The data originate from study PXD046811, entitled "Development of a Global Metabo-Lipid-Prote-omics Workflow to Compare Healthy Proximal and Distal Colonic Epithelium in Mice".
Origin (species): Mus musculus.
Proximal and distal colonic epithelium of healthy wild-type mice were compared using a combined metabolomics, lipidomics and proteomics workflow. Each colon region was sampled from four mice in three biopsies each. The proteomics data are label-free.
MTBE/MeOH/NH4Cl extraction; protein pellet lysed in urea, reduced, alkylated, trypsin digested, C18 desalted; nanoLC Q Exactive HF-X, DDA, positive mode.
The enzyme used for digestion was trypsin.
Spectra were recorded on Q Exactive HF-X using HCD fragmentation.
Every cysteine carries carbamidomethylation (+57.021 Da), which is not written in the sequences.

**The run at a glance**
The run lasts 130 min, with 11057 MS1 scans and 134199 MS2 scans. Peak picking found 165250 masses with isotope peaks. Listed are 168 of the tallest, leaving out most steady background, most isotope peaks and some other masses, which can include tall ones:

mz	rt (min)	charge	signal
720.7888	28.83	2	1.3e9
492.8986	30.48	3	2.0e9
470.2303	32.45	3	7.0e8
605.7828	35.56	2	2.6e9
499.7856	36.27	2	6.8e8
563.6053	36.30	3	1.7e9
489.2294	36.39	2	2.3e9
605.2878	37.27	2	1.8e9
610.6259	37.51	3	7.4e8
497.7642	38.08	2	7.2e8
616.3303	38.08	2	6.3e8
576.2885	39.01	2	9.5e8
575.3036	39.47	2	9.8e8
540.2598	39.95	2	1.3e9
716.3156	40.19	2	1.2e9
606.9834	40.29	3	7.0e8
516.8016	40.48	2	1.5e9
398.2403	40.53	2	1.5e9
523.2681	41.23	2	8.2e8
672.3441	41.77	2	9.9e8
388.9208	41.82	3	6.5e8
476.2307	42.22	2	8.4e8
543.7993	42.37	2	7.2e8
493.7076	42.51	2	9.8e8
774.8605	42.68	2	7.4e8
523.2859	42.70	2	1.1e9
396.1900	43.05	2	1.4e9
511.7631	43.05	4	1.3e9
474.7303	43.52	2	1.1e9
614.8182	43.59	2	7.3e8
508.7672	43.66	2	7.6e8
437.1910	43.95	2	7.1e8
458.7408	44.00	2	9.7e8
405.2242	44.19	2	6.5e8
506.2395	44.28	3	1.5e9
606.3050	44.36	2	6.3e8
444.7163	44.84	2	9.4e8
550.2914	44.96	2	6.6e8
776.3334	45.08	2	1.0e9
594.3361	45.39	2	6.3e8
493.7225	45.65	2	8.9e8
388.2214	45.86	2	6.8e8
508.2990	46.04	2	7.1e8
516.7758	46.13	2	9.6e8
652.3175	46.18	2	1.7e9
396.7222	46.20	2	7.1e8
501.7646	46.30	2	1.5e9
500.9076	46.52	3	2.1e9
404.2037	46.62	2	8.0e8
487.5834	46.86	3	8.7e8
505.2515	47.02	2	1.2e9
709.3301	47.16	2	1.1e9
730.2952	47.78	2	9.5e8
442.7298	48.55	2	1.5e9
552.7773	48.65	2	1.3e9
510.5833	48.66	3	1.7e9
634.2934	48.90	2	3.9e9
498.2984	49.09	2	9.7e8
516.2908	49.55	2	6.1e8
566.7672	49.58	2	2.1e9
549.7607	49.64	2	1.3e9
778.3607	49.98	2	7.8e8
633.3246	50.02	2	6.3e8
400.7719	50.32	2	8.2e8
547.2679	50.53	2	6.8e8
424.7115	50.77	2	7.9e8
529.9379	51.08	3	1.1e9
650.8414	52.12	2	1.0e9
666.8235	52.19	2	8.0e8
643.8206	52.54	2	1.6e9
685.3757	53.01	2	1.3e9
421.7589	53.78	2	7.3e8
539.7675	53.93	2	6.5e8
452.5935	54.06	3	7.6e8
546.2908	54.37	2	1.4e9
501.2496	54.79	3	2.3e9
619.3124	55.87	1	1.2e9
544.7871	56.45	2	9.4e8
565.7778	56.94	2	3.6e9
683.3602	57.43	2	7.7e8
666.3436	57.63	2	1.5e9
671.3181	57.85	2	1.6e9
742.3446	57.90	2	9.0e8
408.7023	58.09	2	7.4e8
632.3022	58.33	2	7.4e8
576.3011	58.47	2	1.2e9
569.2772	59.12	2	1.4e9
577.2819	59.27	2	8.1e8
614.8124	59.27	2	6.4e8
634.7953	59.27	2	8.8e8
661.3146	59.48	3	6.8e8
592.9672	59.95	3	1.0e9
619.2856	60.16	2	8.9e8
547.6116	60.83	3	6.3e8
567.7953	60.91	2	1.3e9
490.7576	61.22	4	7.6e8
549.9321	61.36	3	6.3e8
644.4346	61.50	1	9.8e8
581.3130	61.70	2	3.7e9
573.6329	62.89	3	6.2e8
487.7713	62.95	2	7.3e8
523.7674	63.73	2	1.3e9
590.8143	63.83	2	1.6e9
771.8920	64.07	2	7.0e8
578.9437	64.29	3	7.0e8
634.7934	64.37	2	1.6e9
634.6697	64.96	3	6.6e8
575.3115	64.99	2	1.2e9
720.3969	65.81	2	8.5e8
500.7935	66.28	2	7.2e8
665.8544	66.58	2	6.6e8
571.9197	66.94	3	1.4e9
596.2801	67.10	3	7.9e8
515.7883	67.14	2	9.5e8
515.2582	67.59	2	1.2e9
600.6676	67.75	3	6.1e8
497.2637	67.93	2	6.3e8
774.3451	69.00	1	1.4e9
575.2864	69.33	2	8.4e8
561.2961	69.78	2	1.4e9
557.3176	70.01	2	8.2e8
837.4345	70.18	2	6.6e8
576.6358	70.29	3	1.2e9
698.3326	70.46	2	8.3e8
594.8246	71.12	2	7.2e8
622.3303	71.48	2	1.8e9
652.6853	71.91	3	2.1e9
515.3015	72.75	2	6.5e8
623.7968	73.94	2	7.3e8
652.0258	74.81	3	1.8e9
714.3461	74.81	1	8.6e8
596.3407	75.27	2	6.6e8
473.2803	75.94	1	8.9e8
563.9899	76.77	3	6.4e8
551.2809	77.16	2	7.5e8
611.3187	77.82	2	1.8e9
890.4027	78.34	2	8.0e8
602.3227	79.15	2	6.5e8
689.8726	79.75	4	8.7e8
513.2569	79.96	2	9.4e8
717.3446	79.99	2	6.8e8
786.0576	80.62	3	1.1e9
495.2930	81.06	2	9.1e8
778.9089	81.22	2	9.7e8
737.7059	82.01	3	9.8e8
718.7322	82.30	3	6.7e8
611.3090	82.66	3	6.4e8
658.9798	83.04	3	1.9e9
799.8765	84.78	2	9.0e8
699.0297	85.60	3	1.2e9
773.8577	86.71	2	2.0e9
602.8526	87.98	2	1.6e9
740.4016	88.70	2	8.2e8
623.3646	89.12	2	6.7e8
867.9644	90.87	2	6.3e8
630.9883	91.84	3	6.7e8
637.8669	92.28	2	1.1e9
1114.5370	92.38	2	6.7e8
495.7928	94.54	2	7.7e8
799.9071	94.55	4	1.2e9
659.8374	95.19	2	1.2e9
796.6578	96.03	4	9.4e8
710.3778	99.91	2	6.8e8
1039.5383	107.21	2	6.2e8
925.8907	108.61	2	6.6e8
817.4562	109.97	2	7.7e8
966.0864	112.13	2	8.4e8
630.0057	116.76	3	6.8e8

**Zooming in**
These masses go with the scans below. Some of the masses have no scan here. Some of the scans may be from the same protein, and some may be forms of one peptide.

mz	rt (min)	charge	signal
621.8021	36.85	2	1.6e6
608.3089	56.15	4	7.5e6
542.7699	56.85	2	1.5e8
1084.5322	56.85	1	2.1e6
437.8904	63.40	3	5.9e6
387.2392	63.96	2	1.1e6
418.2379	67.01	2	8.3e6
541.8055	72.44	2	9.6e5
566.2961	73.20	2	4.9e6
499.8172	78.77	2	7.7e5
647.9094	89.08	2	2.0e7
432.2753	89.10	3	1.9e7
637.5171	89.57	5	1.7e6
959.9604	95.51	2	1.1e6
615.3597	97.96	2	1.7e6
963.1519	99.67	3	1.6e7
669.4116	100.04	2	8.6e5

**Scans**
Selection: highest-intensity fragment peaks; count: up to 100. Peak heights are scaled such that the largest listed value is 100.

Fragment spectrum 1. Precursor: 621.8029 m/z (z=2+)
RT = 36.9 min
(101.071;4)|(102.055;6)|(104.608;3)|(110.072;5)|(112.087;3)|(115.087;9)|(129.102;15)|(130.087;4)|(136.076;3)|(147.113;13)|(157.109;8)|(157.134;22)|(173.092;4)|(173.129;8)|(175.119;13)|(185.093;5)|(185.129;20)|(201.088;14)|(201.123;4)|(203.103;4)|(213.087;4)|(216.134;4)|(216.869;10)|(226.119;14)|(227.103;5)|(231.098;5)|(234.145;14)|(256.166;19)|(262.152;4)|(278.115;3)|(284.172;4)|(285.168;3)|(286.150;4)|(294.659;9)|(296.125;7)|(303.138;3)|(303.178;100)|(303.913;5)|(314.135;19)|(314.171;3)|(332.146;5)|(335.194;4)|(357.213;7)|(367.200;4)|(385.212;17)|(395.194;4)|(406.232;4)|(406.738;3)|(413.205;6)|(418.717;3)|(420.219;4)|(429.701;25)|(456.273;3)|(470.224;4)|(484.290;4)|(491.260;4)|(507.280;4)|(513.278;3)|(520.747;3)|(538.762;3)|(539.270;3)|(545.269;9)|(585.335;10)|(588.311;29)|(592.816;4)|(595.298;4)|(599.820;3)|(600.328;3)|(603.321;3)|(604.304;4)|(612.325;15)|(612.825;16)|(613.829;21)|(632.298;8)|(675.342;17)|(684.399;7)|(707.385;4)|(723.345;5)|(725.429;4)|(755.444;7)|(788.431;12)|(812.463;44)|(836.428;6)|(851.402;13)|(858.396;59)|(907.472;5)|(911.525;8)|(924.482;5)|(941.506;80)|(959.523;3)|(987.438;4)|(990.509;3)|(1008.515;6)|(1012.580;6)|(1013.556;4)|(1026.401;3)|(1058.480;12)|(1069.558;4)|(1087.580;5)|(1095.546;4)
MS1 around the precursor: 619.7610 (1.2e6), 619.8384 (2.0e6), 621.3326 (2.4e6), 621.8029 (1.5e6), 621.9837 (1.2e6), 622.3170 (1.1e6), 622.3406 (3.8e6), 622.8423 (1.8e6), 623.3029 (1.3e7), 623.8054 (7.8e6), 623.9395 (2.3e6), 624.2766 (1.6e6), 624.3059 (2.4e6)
Annotation:
175.119: y1
262.152: y2
545.269: y5
632.298: y6
858.396: y8
429.701: y8++
987.438: y9
1058.480: y10
185.129: b2
256.166: b3
385.212: b4
157.109: y1-H2O
367.200: b4-H2O
157.134: a2
357.213: a4
296.125: PES-H2O internal
314.135: PES internal
314.171: IAE internal
102.055: Imm-E
112.087: Imm-R-NH3
Potential peptides:
#1 AIAEPESPGESR, 0.99
Source protein: Tight junction protein ZO-3 (Tjp3, Q9QXY1)

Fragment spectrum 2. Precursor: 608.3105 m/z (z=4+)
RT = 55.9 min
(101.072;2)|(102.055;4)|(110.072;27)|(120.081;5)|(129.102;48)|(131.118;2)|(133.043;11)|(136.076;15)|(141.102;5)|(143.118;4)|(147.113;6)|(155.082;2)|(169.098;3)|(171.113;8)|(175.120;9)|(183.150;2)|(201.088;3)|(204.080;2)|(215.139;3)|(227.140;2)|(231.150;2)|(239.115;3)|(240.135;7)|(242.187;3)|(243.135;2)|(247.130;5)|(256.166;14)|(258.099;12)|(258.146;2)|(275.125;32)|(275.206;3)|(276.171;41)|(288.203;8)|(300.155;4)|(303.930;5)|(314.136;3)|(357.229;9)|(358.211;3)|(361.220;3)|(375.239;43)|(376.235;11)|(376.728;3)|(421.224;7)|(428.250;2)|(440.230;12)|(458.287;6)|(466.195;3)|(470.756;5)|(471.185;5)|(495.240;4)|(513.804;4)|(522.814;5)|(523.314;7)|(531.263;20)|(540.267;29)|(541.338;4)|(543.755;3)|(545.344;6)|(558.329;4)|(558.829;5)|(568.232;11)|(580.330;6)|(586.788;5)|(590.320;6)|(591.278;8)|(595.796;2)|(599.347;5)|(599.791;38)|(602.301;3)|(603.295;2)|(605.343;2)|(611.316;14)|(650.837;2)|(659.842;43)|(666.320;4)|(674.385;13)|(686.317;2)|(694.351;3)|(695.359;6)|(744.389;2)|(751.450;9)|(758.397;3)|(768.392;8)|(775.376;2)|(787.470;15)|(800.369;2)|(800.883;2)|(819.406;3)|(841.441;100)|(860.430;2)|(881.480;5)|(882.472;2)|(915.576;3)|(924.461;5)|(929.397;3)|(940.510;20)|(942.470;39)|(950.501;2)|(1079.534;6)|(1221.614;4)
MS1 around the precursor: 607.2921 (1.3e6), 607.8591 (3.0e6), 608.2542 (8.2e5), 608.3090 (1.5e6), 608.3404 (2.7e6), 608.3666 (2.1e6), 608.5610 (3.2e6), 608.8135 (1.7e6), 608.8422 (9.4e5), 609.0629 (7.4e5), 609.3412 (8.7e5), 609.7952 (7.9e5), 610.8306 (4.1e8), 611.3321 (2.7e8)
Annotation:
147.113: y1
275.206: y2
751.450: y6
1221.614: y11
611.316: y11++
659.842: y12++
440.230: y12+++
695.359: y13++
775.376: y14++
242.187: b2
768.392: b6
881.480: b7
129.102: y1-H2O
650.837: y12-H2O++
102.055: Imm-E
110.072: Imm-H
133.043: Imm-C(cam)
136.076: Imm-Y
Potential peptides:
#1 IKYYAELCAPPGNSDPEHLKK, 0.90
Source protein: Phosphopentomutase (Pgm2, Q7TSV4)

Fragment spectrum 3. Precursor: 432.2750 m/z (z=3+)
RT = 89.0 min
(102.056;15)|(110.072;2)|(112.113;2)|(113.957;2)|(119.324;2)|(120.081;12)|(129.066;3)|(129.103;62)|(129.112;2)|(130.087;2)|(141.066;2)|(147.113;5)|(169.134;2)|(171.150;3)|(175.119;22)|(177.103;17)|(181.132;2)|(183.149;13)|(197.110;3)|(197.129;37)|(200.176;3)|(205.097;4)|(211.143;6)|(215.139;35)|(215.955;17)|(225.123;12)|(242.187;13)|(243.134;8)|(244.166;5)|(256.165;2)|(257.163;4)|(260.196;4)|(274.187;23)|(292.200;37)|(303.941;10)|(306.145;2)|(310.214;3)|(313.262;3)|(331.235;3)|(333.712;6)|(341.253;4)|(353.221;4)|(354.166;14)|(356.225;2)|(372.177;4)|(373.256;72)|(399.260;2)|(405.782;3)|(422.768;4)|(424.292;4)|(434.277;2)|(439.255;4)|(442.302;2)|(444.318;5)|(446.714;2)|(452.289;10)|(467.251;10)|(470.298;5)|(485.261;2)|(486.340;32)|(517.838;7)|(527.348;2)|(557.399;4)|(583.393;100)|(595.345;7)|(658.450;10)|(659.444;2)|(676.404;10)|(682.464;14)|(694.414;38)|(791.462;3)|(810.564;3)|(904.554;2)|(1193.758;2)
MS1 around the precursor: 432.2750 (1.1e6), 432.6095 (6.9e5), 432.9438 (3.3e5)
Annotation:
175.119: y1
274.187: y2
373.256: y3
486.340: y4
583.393: y5
292.200: y5++
682.464: y6
810.564: y7
405.782: y7++
243.134: b2
372.177: b3
485.261: b4
257.163: y2-NH3
517.838: y9-H2O++
225.123: b2-H2O
354.166: b3-H2O
467.251: b4-H2O
595.345: b5-H2O
694.414: b6-H2O
791.462: b7-H2O
904.554: b8-H2O
102.056: a1
215.139: a2
169.134: VP-CO internal
183.149: PL-CO internal
197.129: VP internal
211.143: PL internal
242.187: LK internal
310.214: VPL internal
341.253: LKV internal
470.298: ELKV internal
129.112: Imm-R
Potential peptides:
#1 ELELKVPLVVR, 0.99
Source protein: Succinate--CoA ligase [GDP-forming] subunit beta, mitochondrial (Suclg2, Q9Z2I8)

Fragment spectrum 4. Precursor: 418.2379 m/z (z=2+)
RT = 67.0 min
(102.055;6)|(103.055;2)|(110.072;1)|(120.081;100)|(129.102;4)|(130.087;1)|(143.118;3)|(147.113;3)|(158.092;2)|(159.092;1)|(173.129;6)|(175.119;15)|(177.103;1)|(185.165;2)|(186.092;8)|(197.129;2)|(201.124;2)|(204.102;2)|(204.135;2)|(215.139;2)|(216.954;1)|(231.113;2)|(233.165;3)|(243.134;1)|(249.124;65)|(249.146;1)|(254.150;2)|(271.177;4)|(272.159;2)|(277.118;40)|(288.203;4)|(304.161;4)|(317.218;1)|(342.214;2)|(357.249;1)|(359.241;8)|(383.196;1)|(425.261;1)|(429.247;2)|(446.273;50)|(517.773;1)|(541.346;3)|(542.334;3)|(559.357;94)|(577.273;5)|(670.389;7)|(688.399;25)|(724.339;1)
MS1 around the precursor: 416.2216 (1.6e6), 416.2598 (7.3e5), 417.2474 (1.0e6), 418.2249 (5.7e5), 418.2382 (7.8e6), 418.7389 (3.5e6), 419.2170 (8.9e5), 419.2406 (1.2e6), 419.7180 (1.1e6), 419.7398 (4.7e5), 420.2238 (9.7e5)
Annotation:
175.119: y1
288.203: y2
359.241: y3
446.273: y4
559.357: y5
688.399: y6
277.118: b2
158.092: y1-NH3
271.177: y2-NH3
342.214: y3-NH3
429.247: y4-NH3
541.346: y5-H2O
542.334: y5-NH3
670.389: y6-H2O
249.124: a2
173.129: IS-CO internal
201.124: IS internal
215.139: EI-CO internal
243.134: EI internal
254.150: ISA-H2O internal
272.159: ISA internal
102.055: Imm-E
120.081: Imm-F
Potential peptides:
#1 FEISAIR, 0.99
Source protein: Phosphopentomutase (Pgm2, Q7TSV4)

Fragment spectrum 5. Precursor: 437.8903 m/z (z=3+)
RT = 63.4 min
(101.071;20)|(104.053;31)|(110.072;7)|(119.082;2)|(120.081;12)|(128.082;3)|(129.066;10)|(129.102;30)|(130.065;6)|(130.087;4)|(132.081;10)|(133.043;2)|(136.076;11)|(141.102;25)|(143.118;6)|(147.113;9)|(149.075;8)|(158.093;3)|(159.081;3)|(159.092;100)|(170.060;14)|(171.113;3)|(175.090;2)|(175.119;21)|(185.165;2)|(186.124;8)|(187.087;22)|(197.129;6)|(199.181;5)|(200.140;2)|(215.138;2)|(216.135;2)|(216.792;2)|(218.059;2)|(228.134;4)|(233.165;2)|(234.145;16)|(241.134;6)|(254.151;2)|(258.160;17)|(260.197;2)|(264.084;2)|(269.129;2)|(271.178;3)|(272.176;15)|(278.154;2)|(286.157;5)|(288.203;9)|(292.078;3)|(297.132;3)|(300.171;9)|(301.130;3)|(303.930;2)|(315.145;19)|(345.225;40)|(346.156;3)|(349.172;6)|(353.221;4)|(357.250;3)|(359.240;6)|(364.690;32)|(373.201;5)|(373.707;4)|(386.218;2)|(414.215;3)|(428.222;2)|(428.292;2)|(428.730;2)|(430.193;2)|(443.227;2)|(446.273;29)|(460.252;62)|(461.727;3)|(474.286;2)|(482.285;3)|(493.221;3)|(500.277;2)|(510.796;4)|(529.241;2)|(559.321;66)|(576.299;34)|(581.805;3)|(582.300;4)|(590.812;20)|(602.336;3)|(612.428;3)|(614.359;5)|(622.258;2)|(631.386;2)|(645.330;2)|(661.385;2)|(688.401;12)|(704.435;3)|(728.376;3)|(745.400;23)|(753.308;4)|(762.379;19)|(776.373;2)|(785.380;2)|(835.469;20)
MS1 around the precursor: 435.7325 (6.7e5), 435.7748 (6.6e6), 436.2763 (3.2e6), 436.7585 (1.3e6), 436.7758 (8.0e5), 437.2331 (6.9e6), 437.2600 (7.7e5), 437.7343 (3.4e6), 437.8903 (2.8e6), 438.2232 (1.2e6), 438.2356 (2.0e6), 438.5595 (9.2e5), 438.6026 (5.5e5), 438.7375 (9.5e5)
Compared with scan 4, the neutral mass is about 476.19 Da heavier. The peaks in common include scan 4's y1, y2, y3, y4 and y6. Moved by the same mass: scan 4's b2 to 753.308 (b6 here).
Annotation:
175.119: y1
288.203: y2
359.240: y3
446.273: y4
688.401: y6
835.469: y7
482.285: y8++
510.796: y9++
590.812: y10++
292.078: b2
753.308: b6
158.093: y1-NH3
271.178: y2-NH3
581.805: y10-H2O++
582.300: y10-NH3++
264.084: a2
104.053: Imm-M
120.081: Imm-F
133.043: Imm-C(cam)
Potential peptides:
#1 MCGKFEISAIR, 0.99
Source protein: Phosphopentomutase (Pgm2, Q7TSV4)

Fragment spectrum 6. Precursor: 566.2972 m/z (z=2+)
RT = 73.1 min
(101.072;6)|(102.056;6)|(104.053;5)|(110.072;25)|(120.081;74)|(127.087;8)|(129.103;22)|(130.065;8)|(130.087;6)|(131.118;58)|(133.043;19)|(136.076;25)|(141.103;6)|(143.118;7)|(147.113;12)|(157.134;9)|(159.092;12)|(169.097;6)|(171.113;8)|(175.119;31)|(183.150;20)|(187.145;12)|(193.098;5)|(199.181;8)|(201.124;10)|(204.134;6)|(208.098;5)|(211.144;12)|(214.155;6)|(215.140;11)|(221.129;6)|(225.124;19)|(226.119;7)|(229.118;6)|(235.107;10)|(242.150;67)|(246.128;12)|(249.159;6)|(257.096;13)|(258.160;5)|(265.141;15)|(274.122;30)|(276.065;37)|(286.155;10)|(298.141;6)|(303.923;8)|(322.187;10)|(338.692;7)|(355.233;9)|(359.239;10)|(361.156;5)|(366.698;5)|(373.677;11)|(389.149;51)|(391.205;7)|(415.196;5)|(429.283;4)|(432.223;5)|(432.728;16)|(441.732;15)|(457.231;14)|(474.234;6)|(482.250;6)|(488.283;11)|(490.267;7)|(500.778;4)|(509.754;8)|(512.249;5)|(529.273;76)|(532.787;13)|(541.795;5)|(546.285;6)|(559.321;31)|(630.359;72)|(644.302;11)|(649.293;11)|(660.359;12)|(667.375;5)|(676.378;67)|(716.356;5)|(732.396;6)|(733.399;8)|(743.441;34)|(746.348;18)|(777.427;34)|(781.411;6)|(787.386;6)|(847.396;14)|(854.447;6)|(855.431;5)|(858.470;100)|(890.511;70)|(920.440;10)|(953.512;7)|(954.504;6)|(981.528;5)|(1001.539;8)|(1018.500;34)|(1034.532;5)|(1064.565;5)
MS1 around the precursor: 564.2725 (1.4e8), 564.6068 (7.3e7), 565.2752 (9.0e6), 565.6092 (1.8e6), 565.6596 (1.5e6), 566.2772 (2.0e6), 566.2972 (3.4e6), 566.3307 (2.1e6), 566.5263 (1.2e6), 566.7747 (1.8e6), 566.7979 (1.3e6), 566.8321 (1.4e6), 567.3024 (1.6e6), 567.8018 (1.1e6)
Annotation:
175.119: y1
359.239: y3
488.283: y4
559.321: y5
630.359: y6
743.441: y7
858.470: y8
1018.500: y9
509.754: y9++
274.122: b2
389.149: b3
644.302: b6
246.128: a2
361.156: a3
102.056: Imm-E
133.043: Imm-C(cam)
Potential peptides:
#1 ICDIAAELAR, 0.99
Source protein: Importin-5 (Ipo5, Q8BKC5)
Probably mixed in: RHYPLNTVTFCDLDPQER (4+), giving y3 432.223, b3 457.231, y4 529.273, b6 781.411, b8 981.528

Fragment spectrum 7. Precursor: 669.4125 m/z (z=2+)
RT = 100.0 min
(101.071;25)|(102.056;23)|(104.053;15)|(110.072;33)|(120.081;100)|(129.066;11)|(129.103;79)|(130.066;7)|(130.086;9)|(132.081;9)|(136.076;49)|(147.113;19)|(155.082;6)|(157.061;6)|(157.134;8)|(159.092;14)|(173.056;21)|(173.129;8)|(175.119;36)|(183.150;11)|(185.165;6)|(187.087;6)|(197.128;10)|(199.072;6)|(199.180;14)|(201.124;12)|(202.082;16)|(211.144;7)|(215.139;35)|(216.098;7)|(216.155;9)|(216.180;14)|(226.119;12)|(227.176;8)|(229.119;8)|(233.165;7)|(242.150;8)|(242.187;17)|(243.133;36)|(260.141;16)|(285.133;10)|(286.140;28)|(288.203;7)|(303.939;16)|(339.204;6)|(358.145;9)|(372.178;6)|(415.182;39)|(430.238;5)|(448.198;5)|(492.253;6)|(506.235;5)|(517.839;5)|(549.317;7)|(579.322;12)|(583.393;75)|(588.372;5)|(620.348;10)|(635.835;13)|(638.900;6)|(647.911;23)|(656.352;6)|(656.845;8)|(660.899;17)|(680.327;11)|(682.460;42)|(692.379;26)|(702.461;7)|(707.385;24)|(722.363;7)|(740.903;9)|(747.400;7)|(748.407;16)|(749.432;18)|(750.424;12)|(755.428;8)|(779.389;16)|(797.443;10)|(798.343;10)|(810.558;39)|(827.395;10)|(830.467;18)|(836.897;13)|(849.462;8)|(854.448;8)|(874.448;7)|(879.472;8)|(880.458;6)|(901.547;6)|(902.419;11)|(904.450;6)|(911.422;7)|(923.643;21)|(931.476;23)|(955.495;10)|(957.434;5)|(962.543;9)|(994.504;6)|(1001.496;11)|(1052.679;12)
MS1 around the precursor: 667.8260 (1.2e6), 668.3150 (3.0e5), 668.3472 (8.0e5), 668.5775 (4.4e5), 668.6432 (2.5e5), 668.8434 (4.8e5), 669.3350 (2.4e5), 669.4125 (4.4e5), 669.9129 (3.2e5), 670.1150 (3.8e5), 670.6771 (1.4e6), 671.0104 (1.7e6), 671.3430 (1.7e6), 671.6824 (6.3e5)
Compared with scan 3, this peptide measures about 43.01 Da heavier. Shared peaks include that scan's y1, y5, y6 and y7. Shifted by that mass: that scan's b2 to 286.140, b3 to 415.182.
Annotation:
175.119: y1
583.393: y5
682.460: y6
810.558: y7
923.643: y8
1052.679: y9
173.056: b1
286.140: b2
415.182: b3
755.428: b6
517.839: y9-H2O++
660.899: precursor-NH3++
102.056: Imm-E
Potential peptides:
#1 (carb)-ELELKVPLVVR, 0.90
Source protein: Succinate--CoA ligase [GDP-forming] subunit beta, mitochondrial (Suclg2, Q9Z2I8)

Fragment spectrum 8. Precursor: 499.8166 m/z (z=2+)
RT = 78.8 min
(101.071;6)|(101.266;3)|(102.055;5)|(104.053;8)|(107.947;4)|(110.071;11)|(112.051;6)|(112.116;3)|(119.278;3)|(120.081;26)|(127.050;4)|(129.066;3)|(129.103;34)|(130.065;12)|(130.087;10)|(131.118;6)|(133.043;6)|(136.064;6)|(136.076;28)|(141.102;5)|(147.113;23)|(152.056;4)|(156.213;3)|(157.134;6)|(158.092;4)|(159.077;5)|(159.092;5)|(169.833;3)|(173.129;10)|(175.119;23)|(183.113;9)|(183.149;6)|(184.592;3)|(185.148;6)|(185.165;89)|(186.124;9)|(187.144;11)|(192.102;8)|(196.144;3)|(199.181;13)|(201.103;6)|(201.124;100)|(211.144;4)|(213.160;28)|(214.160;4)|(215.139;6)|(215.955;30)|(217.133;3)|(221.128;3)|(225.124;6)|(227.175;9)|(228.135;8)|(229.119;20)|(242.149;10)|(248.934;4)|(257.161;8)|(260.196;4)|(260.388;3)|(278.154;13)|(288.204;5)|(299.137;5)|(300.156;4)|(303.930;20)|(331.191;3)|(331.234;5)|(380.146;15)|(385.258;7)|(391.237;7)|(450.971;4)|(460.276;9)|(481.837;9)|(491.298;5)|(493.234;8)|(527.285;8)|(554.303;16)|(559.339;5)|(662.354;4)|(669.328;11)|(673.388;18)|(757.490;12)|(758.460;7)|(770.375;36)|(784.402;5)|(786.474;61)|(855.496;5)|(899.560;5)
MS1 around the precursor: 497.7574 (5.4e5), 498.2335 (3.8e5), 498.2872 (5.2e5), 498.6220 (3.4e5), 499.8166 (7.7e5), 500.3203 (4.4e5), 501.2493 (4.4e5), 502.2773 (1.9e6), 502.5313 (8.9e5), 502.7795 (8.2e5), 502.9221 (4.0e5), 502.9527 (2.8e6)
Annotation:
147.113: y1
260.196: y2
331.234: y3
460.276: y4
673.388: y6
786.474: y7
899.560: y8
213.160: b2
129.103: y1-H2O
130.087: y1-NH3
185.165: a2
491.298: precursor-NH3++
300.156: VEA internal
102.055: Imm-E
Potential peptides:
#1 VILNVEALK, 0.99
Source protein: DENN domain-containing protein 10 (Dennd10, Q9D8N2)

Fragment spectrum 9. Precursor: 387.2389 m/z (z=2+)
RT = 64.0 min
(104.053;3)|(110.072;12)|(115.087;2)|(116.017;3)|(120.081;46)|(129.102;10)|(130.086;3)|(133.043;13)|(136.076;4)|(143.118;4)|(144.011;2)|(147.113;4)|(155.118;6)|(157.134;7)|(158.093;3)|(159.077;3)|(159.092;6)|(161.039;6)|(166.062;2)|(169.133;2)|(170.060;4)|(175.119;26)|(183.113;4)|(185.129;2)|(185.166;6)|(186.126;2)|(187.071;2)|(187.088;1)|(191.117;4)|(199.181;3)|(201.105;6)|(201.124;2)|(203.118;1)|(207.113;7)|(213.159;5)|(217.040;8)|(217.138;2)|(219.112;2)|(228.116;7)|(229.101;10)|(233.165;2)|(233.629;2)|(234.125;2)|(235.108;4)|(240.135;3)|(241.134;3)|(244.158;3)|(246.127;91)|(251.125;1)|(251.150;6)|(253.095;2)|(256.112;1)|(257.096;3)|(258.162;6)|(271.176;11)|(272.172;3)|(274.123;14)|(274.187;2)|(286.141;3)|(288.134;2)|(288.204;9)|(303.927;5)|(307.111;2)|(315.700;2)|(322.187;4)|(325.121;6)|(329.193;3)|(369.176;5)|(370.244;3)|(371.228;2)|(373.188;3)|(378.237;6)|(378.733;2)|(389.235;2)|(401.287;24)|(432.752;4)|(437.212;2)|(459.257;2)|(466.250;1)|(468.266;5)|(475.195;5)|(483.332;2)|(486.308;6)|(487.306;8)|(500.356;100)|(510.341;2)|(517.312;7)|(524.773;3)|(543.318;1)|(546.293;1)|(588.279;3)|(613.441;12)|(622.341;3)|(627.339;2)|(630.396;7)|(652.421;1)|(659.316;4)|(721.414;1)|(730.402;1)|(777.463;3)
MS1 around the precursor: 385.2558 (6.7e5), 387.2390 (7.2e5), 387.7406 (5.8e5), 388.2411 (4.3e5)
Annotation: no assignments
Potential peptides: unknown

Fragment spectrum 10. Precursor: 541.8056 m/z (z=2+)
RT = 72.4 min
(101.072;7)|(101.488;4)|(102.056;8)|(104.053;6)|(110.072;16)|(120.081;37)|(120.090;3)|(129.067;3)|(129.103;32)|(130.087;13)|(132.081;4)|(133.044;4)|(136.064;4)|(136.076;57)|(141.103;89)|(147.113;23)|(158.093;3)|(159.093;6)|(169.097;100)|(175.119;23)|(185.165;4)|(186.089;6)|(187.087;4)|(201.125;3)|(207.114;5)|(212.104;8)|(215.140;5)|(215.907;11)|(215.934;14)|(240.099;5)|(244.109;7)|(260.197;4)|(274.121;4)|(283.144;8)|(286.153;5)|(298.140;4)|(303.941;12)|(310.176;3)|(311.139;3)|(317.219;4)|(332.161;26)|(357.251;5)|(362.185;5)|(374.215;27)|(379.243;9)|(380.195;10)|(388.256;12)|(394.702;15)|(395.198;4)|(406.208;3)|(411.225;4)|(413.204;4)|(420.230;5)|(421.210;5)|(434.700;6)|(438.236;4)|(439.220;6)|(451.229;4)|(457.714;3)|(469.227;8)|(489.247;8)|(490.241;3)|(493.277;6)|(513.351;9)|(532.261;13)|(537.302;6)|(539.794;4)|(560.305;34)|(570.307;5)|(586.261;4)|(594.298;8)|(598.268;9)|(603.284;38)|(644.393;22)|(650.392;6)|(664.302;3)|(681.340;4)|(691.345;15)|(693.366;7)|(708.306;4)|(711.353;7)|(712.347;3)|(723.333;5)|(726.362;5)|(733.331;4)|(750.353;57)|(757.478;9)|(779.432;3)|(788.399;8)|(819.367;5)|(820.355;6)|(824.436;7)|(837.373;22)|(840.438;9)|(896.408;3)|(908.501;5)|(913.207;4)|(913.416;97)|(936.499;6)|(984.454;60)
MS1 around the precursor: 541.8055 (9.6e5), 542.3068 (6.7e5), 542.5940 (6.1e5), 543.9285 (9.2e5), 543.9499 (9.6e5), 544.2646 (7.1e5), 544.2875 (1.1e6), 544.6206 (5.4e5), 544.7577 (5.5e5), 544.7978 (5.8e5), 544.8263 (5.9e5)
Annotation:
147.113: y1
260.197: y2
357.251: y3
513.351: y4
644.393: y5
757.478: y6
379.243: y6++
439.220: b4
726.362: b6
936.499: b8
129.103: y1-H2O
130.087: y1-NH3
421.210: b4-H2O
298.140: a3
411.225: a4
908.501: a8
101.072: Imm-Q
104.053: Imm-M
Potential peptides:
#1 (pyro)-QDVLMRPLK, 0.90
Source protein: Tight junction protein ZO-3 (Tjp3, Q9QXY1)

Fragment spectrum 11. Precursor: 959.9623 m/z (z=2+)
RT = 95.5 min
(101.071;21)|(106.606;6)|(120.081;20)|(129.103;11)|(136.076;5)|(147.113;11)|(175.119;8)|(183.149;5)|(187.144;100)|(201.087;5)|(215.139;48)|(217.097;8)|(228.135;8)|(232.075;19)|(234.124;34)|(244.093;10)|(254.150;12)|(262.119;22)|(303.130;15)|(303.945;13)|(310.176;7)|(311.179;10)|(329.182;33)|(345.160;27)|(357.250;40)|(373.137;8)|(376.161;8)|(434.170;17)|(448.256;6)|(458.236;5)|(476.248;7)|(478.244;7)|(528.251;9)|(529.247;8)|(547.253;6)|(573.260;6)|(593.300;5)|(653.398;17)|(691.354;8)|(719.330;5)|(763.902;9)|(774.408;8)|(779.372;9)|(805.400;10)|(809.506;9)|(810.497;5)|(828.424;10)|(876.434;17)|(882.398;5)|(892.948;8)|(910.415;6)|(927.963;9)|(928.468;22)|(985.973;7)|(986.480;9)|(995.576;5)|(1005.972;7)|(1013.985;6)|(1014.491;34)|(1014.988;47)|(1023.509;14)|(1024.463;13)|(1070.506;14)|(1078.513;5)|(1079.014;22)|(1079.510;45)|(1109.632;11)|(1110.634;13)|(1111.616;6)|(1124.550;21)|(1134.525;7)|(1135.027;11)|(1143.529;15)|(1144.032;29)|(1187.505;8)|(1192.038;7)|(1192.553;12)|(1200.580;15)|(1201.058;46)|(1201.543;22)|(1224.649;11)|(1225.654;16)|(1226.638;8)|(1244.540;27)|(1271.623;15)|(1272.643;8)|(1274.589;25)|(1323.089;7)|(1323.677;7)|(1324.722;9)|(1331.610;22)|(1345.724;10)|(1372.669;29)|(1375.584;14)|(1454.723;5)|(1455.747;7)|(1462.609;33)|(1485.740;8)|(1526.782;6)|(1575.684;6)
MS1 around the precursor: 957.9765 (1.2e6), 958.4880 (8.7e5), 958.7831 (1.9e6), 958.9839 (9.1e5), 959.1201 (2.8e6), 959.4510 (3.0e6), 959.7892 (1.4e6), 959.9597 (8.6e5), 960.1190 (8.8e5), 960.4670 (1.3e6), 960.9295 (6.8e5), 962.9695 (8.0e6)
Annotation:
175.119: y1
478.244: y4
691.354: y7
805.400: y8
876.434: y9
1023.509: y10
1124.550: y11
1271.623: y12
1372.669: y13
1485.740: y14
303.130: b3
434.170: b4
547.253: b5
529.247: b5-H2O
101.071: Imm-Q
120.081: Imm-F
Potential peptides:
#1 SSQMITFTFANGGVATMR, 0.90
Source protein: Phosphopentomutase (Pgm2, Q7TSV4)
Probably mixed in: TLNFNEEGDAEEAMVDNWRPAQPLK (3+), giving y1 147.113, b2 215.139, b3 329.182, y3 357.250, b4 476.248, y6 653.398, y8 995.576, y10 1224.649

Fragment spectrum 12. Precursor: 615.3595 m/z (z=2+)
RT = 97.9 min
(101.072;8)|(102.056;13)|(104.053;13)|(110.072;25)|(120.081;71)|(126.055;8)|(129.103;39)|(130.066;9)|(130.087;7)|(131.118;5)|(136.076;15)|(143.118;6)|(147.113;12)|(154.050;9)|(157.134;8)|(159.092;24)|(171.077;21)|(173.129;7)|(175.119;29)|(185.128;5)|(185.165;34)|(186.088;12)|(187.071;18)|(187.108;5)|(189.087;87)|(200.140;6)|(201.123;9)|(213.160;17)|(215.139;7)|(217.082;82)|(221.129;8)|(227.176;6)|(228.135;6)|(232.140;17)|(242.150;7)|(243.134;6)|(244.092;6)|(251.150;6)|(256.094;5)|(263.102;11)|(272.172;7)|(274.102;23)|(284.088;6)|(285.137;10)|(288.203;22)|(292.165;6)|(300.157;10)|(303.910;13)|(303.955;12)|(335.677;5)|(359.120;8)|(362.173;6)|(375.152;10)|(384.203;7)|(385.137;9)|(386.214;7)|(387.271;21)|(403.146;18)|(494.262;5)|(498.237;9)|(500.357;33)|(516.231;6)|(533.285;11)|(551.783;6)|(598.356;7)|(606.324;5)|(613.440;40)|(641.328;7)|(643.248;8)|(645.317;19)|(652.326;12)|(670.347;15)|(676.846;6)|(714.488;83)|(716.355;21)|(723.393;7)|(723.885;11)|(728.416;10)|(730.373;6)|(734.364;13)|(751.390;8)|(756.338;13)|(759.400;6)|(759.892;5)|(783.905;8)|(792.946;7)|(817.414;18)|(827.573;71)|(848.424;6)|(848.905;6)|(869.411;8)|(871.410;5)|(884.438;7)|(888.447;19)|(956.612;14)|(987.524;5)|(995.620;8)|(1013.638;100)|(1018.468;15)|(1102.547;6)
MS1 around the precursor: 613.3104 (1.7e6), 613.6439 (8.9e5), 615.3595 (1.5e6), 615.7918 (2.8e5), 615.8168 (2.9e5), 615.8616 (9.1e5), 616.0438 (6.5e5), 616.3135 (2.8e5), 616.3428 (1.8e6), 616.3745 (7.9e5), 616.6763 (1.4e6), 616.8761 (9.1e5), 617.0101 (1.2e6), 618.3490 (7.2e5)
Annotation:
175.119: y1
288.203: y2
387.271: y3
500.357: y4
613.440: y5
714.488: y6
827.573: y7
956.612: y8
1013.638: y9
217.082: b2
274.102: b3
403.146: b4
516.231: b5
995.620: y9-H2O
256.094: b3-H2O
385.137: b4-H2O
189.087: a2
375.152: a4
185.165: LV-CO internal
187.071: EG internal
213.160: LV internal
215.139: LT internal
227.176: LL internal
243.134: EL internal
300.157: GEL internal
102.056: Imm-E
Potential peptides:
#1 SEGELTLLVLR, 0.99
Source protein: Tight junction protein ZO-3 (Tjp3, Q9QXY1)

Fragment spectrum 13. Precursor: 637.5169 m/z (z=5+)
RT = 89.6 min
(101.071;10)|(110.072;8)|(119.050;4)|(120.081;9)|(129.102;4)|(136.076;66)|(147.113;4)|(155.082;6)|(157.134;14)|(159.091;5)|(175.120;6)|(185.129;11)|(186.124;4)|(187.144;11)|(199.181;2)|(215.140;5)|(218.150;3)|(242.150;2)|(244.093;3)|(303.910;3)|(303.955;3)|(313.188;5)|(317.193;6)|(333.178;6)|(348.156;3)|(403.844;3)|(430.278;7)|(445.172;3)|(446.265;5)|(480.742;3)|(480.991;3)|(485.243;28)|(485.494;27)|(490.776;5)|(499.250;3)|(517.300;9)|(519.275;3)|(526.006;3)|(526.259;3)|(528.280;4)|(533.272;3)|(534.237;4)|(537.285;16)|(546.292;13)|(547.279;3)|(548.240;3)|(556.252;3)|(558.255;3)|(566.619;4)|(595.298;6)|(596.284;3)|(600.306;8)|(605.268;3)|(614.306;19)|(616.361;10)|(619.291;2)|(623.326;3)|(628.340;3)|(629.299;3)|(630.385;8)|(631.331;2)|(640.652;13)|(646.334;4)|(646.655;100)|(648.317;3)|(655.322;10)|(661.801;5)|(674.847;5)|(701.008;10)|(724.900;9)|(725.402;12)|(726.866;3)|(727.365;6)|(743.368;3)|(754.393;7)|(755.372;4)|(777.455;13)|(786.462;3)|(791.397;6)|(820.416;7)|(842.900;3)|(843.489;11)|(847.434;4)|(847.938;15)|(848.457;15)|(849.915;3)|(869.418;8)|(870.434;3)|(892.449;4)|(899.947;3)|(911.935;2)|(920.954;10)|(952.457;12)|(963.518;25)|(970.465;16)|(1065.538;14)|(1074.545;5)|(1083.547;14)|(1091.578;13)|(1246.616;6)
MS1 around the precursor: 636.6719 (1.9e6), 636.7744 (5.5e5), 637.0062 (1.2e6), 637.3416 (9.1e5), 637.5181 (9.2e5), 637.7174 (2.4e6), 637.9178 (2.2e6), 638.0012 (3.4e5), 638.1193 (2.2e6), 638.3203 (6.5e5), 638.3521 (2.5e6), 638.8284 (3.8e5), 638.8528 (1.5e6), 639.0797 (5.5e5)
Annotation:
175.120: y1
317.193: y3
430.278: y4
616.361: y5
786.462: y7
843.489: y8
490.776: y9++
646.334: y12++
674.847: y13++
820.416: y16++
547.279: y16+++
892.449: y18++
595.298: y18+++
920.954: y19++
614.306: y19+++
646.655: y20+++
701.008: y21+++
556.252: b5
655.322: b6
754.393: b7
869.418: b8
970.465: b9
1083.547: b10
1246.616: b11
849.915: b17++
963.518: y9-NH3
952.457: b9-H2O
1065.538: b10-H2O
533.272: b10-H2O++
155.082: PG internal
187.144: TL-CO internal
215.140: TL internal
110.072: Imm-H
120.081: Imm-F
136.076: Imm-Y
159.091: Imm-W
Potential peptides:
#1 GDVFHVVDTLYPGSGPGHGHSSHGGLWLAAR, 0.99
Source protein: Tight junction protein ZO-3 (Tjp3, Q9QXY1)
Probably mixed in: ALQDAFLAIDAK (2+), giving y1 147.113, b2 185.129, y2 218.150, b3 313.188, y3 333.178, y4 446.265, b5 499.250, y5 517.300, y6 630.385, y7 777.455, y10 1091.578

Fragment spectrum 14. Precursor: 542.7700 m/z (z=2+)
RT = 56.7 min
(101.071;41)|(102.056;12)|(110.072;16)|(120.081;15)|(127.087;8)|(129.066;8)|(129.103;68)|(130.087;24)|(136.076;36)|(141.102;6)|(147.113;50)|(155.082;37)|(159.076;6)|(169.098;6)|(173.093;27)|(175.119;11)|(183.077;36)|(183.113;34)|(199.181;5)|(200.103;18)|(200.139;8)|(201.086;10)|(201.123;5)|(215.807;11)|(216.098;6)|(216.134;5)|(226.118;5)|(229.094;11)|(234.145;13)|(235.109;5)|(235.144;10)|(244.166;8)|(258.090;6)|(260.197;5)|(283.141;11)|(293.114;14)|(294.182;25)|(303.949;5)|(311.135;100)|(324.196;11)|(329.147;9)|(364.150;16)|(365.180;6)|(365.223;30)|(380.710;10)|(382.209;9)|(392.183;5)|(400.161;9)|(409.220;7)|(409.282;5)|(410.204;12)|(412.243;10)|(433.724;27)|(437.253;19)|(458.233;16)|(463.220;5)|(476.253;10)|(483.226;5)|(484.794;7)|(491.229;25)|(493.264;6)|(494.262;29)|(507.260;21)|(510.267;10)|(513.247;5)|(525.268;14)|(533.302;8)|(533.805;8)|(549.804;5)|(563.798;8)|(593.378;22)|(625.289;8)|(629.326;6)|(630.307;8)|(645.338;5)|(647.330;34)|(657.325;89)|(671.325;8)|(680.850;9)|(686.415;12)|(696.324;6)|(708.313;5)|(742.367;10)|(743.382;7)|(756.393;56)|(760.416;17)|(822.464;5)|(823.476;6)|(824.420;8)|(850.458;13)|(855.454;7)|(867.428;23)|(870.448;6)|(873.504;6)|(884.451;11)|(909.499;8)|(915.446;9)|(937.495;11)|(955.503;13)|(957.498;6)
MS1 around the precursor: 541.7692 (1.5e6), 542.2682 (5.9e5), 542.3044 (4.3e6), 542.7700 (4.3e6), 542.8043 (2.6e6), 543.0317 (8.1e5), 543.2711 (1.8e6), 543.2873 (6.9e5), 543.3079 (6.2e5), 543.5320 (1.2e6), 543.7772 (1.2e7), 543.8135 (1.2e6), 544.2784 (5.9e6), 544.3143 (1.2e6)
Annotation:
147.113: y1
294.182: y2
365.223: y3
494.262: y4
657.325: y5
756.393: y6
884.451: y7
201.086: b2
329.147: b3
129.103: y1-H2O
130.087: y1-NH3
476.253: y4-H2O
867.428: y7-NH3
433.724: y7-H2O++
183.077: b2-H2O
311.135: b3-H2O
410.204: b4-H2O
102.056: a1
173.093: a2
200.103: AQ internal
293.114: YE internal
364.150: YEA internal
392.183: VYE internal
463.220: VYEA internal
101.071: Imm-Q
120.081: Imm-F
136.076: Imm-Y
Potential peptides:
#1 EAQVYEAFK, 0.99
Source protein: Succinate--CoA ligase [GDP-forming] subunit beta, mitochondrial (Suclg2, Q9Z2I8)

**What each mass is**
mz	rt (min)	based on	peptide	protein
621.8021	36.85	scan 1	AIAEPESPGESR	Tjp3
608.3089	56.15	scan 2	IKYYAELCAPPGNSDPEHLKK	Pgm2
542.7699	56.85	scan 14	EAQVYEAFK	Suclg2
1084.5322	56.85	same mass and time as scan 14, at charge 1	EAQVYEAFK	Suclg2
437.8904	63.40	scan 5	MCGKFEISAIR	Pgm2
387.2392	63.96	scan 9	no label	-
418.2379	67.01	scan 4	FEISAIR	Pgm2
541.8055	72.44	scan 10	(pyro)-QDVLMRPLK	Tjp3
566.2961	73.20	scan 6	ICDIAAELAR	Ipo5
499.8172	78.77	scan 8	VILNVEALK	Dennd10
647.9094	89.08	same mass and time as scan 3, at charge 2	ELELKVPLVVR	Suclg2
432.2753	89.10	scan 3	ELELKVPLVVR	Suclg2
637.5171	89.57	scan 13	GDVFHVVDTLYPGSGPGHGHSSHGGLWLAAR	Tjp3
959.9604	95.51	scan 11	SSQMITFTFANGGVATMR	Pgm2
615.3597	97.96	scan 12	SEGELTLLVLR	Tjp3
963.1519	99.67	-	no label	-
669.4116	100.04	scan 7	(carb)-ELELKVPLVVR	Suclg2

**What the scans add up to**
- Scans 1, 10, 12 and 13: 4 peptides of Tight junction protein ZO-3 (Tjp3, Q9QXY1). These scans cover residues 178-186, 252-262, 337-348 and 488-518 of its 905 residues.
- Scans 2, 4, 5 and 11: 4 peptides of Phosphopentomutase (Pgm2, Q7TSV4). These scans cover residues 517-527, 549-566 and 574-594 of its 620 residues.
- Scans 3, 7 and 14: 2 peptides of Succinate--CoA ligase [GDP-forming] subunit beta, mitochondrial (Suclg2, Q9Z2I8). These scans cover residues 340-348 and 383-393 of its 433 residues.